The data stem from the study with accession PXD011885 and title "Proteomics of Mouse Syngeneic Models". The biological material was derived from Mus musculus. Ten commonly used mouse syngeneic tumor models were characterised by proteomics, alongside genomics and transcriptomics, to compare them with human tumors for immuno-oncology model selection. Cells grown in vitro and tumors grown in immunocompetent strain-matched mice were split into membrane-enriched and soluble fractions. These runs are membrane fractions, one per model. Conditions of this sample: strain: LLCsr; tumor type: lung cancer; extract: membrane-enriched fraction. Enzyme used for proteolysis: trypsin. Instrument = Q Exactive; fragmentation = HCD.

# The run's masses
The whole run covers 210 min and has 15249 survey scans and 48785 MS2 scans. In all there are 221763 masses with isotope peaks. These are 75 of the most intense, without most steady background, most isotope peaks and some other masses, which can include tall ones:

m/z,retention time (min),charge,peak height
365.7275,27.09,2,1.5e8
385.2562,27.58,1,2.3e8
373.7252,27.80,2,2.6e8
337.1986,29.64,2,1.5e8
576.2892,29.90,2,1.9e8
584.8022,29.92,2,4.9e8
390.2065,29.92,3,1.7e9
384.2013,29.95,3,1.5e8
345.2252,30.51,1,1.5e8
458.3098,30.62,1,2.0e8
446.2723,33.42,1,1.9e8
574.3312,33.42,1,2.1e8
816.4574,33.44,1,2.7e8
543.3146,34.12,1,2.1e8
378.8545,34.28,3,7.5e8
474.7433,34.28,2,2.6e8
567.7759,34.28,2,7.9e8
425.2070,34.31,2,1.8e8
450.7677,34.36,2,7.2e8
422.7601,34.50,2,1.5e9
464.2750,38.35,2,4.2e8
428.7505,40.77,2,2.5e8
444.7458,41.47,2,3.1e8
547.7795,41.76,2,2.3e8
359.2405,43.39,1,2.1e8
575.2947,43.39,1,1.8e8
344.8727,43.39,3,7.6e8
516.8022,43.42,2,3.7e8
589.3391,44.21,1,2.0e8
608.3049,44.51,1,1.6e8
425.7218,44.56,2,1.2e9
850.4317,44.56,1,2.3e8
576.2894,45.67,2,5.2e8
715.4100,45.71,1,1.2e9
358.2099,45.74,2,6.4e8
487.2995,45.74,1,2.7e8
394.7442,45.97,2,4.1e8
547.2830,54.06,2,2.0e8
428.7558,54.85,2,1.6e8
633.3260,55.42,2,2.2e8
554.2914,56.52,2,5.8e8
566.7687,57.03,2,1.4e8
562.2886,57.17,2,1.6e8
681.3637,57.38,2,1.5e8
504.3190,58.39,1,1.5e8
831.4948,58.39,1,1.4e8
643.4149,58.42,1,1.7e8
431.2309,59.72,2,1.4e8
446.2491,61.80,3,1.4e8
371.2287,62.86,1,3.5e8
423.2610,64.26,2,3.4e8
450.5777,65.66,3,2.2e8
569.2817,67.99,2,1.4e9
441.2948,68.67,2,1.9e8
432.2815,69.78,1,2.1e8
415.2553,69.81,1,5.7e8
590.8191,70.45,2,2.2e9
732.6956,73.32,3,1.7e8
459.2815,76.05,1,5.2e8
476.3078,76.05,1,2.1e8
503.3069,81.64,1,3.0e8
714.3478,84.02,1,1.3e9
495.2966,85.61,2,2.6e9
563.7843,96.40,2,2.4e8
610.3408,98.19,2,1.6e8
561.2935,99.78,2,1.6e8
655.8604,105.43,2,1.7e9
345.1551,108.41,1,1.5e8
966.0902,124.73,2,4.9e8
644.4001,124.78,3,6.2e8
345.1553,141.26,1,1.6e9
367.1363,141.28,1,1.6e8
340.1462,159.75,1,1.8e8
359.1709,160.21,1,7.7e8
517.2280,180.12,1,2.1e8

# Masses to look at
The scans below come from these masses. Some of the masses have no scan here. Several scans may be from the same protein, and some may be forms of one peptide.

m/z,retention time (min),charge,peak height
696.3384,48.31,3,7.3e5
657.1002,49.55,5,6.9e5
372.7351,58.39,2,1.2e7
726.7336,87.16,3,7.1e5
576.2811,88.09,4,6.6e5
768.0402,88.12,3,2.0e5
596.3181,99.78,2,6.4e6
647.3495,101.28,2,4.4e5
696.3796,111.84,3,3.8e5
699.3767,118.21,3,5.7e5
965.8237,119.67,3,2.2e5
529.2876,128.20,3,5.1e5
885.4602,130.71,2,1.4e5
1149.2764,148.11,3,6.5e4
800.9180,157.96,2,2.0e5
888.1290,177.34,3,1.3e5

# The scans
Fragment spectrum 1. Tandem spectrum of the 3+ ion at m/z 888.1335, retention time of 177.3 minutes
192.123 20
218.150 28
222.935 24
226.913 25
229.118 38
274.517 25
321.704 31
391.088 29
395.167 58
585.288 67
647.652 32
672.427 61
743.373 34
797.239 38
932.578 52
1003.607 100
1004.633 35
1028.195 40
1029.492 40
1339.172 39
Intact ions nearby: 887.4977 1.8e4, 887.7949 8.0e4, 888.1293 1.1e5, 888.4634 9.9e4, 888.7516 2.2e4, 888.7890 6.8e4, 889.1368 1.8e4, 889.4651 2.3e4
Best candidate: LDEAGVTDEVLDAAMQAFILEVIAK with an M+1 precursor
Est. probability: 0.90
Peak assignments: {"218.150": "y2", "229.118": "b2", "585.288": "b6", "672.427": "y6", "932.578": "y8", "1003.607": "y9"}

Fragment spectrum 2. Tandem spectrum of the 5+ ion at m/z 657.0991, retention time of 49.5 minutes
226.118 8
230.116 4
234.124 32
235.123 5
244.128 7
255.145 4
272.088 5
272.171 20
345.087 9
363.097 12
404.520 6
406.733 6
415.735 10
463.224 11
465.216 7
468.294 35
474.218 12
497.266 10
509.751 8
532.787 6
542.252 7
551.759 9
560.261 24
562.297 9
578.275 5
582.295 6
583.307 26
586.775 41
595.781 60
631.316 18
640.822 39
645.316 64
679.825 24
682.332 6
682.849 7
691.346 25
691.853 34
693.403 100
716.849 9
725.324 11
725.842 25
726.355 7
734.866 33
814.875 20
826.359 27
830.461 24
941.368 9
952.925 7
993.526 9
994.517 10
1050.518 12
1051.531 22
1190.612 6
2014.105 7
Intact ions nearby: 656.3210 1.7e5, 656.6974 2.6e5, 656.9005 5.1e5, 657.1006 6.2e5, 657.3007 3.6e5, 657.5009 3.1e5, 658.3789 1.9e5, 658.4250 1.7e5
Best candidate: none found

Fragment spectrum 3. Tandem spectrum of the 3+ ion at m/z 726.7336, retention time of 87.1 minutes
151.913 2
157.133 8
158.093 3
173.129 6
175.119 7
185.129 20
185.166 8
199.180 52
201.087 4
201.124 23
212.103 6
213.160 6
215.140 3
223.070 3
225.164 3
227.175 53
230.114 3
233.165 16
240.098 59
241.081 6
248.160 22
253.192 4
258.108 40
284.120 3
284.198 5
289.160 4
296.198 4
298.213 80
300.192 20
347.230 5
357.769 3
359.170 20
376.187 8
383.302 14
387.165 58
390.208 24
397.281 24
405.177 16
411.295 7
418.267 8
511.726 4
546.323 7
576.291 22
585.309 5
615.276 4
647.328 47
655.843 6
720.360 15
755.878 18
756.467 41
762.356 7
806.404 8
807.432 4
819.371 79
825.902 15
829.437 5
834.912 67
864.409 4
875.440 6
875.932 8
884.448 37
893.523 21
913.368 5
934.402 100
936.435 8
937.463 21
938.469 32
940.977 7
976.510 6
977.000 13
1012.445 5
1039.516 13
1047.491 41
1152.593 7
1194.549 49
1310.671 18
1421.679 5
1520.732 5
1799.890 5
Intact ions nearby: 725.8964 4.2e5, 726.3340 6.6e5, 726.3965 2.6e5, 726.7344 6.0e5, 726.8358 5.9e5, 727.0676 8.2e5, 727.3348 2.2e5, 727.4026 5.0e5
Best candidate: ILAIVGTAESNSEHPLGAAVTK
Est. probability: 0.99
Peak assignments: {"157.133": "int. LA-28", "185.129": "int. LA", "185.166": "int. IV-28", "199.180": "a2", "201.087": "int. AE", "201.124": "y4-17(2+)", "212.103": "int. GTA-18", "213.160": "int. IV", "227.175": "b2", "230.114": "int. GTA", "248.160": "y2", "284.198": "int. AIV", "298.213": "b3", "347.230": "y3", "383.302": "a4", "397.281": "int. LAIV", "411.295": "b4", "418.267": "y4", "546.323": "y6", "647.328": "y13-17(2+)", "655.843": "y13(2+)", "720.360": "y14(2+)", "755.878": "y15(2+)", "756.467": "y8", "806.404": "y16(2+)", "825.902": "y17-18(2+)", "834.912": "y17(2+)", "875.440": "y18-18(2+)", "875.932": "y18-17(2+)", "884.448": "y18(2+)", "893.523": "y9", "976.510": "y20(2+)", "1310.671": "y13"}
Probable second peptide in the scan: EQFLDGDAWTNR, charge 2, m/z 726.33; its peaks: y1 175.119, b2 258.108, y2 289.160, y3 390.208, b3 405.177, y4 576.291, y6 762.356, y7 819.371, y8 934.402, y9 1047.491, y10 1194.549

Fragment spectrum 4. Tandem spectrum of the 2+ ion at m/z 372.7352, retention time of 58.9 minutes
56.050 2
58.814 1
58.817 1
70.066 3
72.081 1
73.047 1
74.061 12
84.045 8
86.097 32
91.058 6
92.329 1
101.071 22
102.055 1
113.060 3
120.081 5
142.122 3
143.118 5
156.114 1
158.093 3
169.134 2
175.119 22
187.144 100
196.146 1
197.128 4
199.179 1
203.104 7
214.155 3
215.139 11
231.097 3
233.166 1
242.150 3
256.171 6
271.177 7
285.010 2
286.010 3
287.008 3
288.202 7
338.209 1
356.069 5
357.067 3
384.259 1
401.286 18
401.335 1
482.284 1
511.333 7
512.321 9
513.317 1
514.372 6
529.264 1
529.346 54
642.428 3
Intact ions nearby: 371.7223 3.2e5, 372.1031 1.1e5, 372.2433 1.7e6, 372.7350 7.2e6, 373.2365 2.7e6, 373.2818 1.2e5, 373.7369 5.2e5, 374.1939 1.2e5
Best candidate: no reliable match

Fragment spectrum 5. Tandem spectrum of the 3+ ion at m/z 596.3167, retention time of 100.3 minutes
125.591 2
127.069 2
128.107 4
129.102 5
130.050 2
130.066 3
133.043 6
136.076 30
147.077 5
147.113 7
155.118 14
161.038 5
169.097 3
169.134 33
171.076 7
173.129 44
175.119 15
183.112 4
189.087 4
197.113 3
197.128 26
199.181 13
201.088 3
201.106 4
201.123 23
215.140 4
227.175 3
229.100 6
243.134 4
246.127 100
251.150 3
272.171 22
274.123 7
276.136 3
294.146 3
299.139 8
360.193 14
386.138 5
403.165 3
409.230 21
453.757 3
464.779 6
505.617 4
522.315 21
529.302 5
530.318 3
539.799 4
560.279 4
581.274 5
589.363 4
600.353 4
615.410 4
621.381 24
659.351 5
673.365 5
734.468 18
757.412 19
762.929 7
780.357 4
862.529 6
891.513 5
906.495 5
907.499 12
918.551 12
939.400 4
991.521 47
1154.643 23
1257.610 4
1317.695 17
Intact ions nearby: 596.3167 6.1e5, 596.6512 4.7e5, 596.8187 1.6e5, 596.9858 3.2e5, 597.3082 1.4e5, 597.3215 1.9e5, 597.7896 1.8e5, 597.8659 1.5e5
Best candidate: C(cam)LPVYYEQLVLHPR
Est. probability: 0.99
Peak assignments: {"133.043": "a1", "136.076": "Y immonium", "169.134": "int. PV-28", "175.119": "y1", "197.128": "int. PV", "246.127": "a2", "251.150": "int. LH", "272.171": "y2", "274.123": "b2", "360.193": "int. PVY", "409.230": "y3", "522.315": "y4", "621.381": "y5", "659.351": "y10(2+)", "734.468": "y6", "757.412": "y12(2+)", "780.357": "int. PVYYEQ", "862.529": "y7", "1154.643": "y9", "1317.695": "y10"}

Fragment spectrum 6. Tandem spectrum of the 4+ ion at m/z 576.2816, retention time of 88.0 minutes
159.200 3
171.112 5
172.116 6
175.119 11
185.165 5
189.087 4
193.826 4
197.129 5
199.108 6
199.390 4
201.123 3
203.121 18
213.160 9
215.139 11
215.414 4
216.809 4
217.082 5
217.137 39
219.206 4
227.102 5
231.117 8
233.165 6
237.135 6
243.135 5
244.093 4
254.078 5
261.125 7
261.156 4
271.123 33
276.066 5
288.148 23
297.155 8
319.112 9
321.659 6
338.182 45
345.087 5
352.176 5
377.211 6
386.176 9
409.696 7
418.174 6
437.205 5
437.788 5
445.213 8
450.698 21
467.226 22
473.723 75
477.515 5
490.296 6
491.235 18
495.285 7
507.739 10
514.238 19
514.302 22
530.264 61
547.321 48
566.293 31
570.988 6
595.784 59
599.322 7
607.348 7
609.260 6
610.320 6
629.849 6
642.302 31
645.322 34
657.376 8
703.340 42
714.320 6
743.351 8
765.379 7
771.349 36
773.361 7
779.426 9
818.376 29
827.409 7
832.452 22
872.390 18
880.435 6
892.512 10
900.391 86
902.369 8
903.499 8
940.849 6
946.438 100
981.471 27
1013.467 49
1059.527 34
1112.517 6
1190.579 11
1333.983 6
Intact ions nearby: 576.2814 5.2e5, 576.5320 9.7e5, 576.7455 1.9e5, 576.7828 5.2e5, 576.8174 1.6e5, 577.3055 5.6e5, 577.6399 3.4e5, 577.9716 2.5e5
Best candidate: MRPEQEELVMLGADHVEYR
Est. probability: 0.99
Peak assignments: {"171.112": "int. LG", "175.119": "y1", "185.165": "int. LV-28", "199.108": "int. PE-28", "203.121": "int. VM-28", "213.160": "int. LV", "215.139": "int. EL-28", "227.102": "int. PE", "231.117": "int. VM", "237.135": "int. HV", "243.135": "int. EL", "244.093": "int. GAD", "271.123": "b2-17", "288.148": "b2", "321.659": "b5(2+)", "338.182": "y2", "352.176": "y5(2+)", "386.176": "b6(2+)", "409.696": "y6(2+)", "445.213": "y7(2+)", "450.698": "b7(2+)", "467.226": "y3", "473.723": "y8(2+)", "514.238": "b4", "530.264": "y9(2+)", "566.293": "y4", "595.784": "y10(2+)", "642.302": "b5", "645.322": "y11(2+)", "703.340": "y5", "743.351": "a6", "771.349": "b6", "818.376": "y6", "872.390": "y7-17", "900.391": "b7", "946.438": "y8", "1013.467": "b8", "1059.527": "y9", "1190.579": "y10"}

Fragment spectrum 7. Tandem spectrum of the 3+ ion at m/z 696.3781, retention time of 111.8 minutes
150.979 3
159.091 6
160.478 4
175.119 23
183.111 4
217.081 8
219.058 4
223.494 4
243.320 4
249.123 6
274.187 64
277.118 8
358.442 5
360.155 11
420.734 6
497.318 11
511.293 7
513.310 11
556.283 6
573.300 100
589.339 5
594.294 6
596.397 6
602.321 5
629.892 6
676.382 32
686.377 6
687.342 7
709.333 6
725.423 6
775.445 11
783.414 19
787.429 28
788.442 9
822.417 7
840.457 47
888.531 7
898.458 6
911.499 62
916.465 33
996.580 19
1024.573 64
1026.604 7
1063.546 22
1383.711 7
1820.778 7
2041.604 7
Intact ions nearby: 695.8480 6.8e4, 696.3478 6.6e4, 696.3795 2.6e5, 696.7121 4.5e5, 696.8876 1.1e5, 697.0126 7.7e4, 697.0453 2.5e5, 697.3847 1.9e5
Best candidate: RAGLVVEDALFETLPSDVR
Est. probability: 0.99
Peak assignments: {"175.119": "y1", "249.123": "int. FE-28", "274.187": "y2", "277.118": "int. FE", "420.734": "b8(2+)", "497.318": "b5", "556.283": "y5-17", "573.300": "y5", "596.397": "b6", "686.377": "y6", "725.423": "b7", "787.429": "y7", "840.457": "b8", "898.458": "y8-18", "911.499": "b9", "916.465": "y8", "996.580": "a10", "1024.573": "b10", "1063.546": "y9", "1383.711": "b13-18"}

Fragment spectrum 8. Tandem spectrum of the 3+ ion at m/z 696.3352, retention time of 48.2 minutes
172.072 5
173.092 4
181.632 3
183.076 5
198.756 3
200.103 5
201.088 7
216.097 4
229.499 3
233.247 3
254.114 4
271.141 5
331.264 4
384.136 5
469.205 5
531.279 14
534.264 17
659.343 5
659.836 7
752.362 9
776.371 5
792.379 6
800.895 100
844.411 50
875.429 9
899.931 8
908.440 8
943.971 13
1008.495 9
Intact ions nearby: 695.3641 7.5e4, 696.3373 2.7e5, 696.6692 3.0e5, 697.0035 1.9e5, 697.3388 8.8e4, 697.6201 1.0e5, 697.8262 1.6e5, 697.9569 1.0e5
Best candidate: EAAQSPGEQQPSSAGRPSFR
Est. probability: 0.90
Peak assignments: {"173.092": "a2", "183.076": "b2-18", "200.103": "int. AQ", "201.088": "b2", "216.097": "int. QS", "254.114": "b3-18", "271.141": "int. AAQ", "469.205": "b5-18", "531.279": "y10(2+)", "659.343": "y12(2+)", "752.362": "y14(2+)", "792.379": "y15-17(2+)", "800.895": "y15(2+)", "844.411": "y16(2+)", "899.931": "y17-17(2+)", "908.440": "y17(2+)", "943.971": "y18(2+)"}

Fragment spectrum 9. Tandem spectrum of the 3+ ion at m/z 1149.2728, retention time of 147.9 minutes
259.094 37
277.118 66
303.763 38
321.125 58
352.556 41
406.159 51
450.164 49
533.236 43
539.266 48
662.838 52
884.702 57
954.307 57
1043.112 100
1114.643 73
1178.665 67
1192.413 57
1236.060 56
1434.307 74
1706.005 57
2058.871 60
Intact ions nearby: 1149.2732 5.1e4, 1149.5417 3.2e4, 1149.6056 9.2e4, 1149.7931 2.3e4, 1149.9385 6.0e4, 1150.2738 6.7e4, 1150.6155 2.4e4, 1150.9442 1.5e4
Best candidate: (ac)-MFEEPEWVEAAPAIVGLGAATAQVRPATAPPVK
Est. probability: 0.60
Peak assignments: {"321.125": "b2", "406.159": "int. FEE", "450.164": "b3", "1043.112": "y22(2+)", "1178.665": "y25(2+)", "1434.307": "y29(2+)"}

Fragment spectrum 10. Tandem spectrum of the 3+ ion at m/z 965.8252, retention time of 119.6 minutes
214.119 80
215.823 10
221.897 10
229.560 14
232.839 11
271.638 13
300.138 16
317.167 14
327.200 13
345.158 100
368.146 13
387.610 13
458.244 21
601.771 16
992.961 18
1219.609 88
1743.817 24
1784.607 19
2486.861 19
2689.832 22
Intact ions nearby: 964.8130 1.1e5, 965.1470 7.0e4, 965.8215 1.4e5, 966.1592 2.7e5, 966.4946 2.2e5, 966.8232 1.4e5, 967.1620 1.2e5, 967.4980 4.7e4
Best candidate: NVMIPATIAQLDNLQELC(cam)LHQC(cam)SVK
Est. probability: 0.60
Peak assignments: {"214.119": "b2", "317.167": "a3", "345.158": "b3", "458.244": "b4", "1219.609": "y21(2+)", "1743.817": "y14"}

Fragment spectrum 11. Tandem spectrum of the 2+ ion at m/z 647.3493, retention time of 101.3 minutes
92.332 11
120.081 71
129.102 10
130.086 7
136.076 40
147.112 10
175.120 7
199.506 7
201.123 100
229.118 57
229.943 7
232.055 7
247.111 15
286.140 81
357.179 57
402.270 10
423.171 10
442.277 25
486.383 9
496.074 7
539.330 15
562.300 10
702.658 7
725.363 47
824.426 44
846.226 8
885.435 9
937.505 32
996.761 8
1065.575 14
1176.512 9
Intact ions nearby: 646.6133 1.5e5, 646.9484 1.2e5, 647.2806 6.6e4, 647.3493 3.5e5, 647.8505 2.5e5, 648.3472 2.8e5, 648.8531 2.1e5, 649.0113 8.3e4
Best candidate: DLGAIVYC(cam)VGVK
Est. probability: 0.99
Peak assignments: {"129.102": "y1-18", "130.086": "y1-17", "136.076": "Y immonium", "147.112": "y1", "201.123": "a2", "229.118": "b2", "286.140": "b3", "357.179": "b4", "402.270": "y4", "423.171": "int. VYC(cam)", "562.300": "y5", "725.363": "y6", "824.426": "y7", "937.505": "y8", "1065.575": "y10"}

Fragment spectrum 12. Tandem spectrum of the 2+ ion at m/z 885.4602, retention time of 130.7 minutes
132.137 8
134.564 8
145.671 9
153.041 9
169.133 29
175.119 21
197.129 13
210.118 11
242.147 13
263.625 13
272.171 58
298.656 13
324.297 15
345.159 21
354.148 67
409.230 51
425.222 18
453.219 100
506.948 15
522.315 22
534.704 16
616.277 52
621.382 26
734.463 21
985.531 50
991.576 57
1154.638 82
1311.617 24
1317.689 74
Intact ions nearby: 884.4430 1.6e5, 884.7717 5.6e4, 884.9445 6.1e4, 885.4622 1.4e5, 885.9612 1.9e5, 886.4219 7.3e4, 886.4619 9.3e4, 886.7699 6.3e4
Compared with scan 5, the neutral mass is about 17.02 Da lighter. Shared peaks include scan 5's y1, y2, y3, y4, y5, y6, y9 and y10.
Best candidate: C(pyrocam)LPVYYEQLVLHPR
Est. probability: 0.70
Peak assignments: {"169.133": "int. PV-28", "175.119": "y1", "197.129": "int. PV", "272.171": "y2", "354.148": "b3", "409.230": "y3", "425.222": "a4", "453.219": "b4", "522.315": "y4", "616.277": "b5", "621.382": "y5", "734.463": "y6", "991.576": "y8", "1154.638": "y9", "1317.689": "y10"}

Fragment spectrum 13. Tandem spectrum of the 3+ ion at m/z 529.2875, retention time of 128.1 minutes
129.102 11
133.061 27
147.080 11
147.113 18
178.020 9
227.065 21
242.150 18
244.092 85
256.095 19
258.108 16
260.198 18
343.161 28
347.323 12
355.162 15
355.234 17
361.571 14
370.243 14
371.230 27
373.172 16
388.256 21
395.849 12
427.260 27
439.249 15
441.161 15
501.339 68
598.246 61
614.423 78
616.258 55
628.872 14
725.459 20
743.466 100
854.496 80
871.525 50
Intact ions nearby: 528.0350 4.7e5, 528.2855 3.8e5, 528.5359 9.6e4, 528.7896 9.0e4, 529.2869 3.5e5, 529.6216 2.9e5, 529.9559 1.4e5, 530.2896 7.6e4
Best candidate: DQVDSAVQELLQLK
Est. probability: 0.99
Peak assignments: {"129.102": "y1-18", "147.113": "y1", "227.065": "b2-17", "242.150": "int. LQ", "244.092": "b2", "258.108": "int. QE", "260.198": "y2", "343.161": "b3", "355.234": "int. LLQ", "370.243": "y3-18", "371.230": "y3-17", "373.172": "int. VDSA", "388.256": "y3", "427.260": "y7-18(2+)", "441.161": "b4-17", "501.339": "y4", "598.246": "b6-18", "614.423": "y5", "616.258": "b6", "725.459": "y6-18", "743.466": "y6", "854.496": "y7-17", "871.525": "y7"}

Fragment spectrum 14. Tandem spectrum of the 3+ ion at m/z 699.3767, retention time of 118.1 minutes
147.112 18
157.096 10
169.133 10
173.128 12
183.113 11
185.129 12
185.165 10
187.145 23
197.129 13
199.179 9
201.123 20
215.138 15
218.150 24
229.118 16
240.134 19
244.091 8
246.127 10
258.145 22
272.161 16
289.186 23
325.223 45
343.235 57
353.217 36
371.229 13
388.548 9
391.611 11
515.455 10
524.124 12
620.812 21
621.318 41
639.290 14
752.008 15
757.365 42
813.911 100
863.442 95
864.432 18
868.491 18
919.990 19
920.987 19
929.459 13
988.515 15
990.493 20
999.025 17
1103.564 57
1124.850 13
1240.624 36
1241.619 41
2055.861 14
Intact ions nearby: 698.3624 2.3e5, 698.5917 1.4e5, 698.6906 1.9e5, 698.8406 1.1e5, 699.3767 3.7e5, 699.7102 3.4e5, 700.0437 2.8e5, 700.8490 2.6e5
Best candidate: VGTLVLC(cam)LHDSADALLEAAK
Est. probability: 0.99
Peak assignments: {"147.112": "y1", "157.096": "b2", "185.129": "int. AL", "187.145": "int. TL-28", "197.129": "int. TL-18", "201.123": "y2-17", "215.138": "int. TL", "218.150": "y2", "240.134": "b3-18", "258.145": "b3", "272.161": "y3-17", "289.186": "y3", "343.235": "a4", "353.217": "b4-18", "371.229": "b4", "620.812": "y12(2+)", "757.365": "y14(2+)", "813.911": "y15(2+)", "863.442": "y16(2+)", "919.990": "y17(2+)", "988.515": "y10", "990.493": "y19-17(2+)", "999.025": "y19(2+)", "1103.564": "y11", "1240.624": "y12", "1241.619": "y12 iso1"}

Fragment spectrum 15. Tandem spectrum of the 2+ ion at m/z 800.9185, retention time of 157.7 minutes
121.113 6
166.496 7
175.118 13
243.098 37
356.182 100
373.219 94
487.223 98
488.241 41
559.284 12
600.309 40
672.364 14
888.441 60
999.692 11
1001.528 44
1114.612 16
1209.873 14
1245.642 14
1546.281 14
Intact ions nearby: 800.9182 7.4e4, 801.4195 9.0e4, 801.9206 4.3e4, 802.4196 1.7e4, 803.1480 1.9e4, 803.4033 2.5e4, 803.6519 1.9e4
Best candidate: (ac)-AELMLLSEIADPTR
Est. probability: 0.99
Peak assignments: {"175.118": "y1", "243.098": "b2", "356.182": "b3", "373.219": "y3", "487.223": "b4", "488.241": "y4", "559.284": "y5", "600.309": "b5", "672.364": "y6", "888.441": "y8", "1001.528": "y9", "1114.612": "y10", "1245.642": "y11"}

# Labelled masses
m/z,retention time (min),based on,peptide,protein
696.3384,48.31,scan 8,EAAQSPGEQQPSSAGRPSFR,Atf6b
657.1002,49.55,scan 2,unassigned,-
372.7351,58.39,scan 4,unassigned,-
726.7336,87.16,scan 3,ILAIVGTAESNSEHPLGAAVTK,Atp7a
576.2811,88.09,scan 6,MRPEQEELVMLGADHVEYR,Tpst2
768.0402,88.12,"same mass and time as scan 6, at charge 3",MRPEQEELVMLGADHVEYR,Tpst2
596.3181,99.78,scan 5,C(cam)LPVYYEQLVLHPR,Tpst2
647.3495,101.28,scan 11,DLGAIVYC(cam)VGVK,Antxr1
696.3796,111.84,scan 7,RAGLVVEDALFETLPSDVR,Lrrc8c
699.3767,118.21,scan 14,VGTLVLC(cam)LHDSADALLEAAK,Cers6
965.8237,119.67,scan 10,NVMIPATIAQLDNLQELC(cam)LHQC(cam)SVK (uncertain),"Lrrc8c, if the peptide is right"
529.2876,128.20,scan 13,DQVDSAVQELLQLK,Eprs1
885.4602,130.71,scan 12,C(pyrocam)LPVYYEQLVLHPR (uncertain),"Tpst2, if the peptide is right"
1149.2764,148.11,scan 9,(ac)-MFEEPEWVEAAPAIVGLGAATAQVRPATAPPVK (uncertain),"Rrp8, if the peptide is right"
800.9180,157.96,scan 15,(ac)-AELMLLSEIADPTR,Atf6b
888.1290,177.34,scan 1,LDEAGVTDEVLDAAMQAFILEVIAK with an M+1 precursor,Tpst2

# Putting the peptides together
- Scans 1, 5 and 6: 3 peptides of Protein-tyrosine sulfotransferase 2 (Tpst2, O88856). These scans cover residues 44-62, 122-146 and 232-245 of its 376 residues. Scan 12 may belong here too.
- Scans 8 and 15: 2 peptides of Cyclic AMP-dependent transcription factor ATF-6 beta (Atf6b, O35451). These scans cover residues 2-15 and 453-472 of its 699 residues.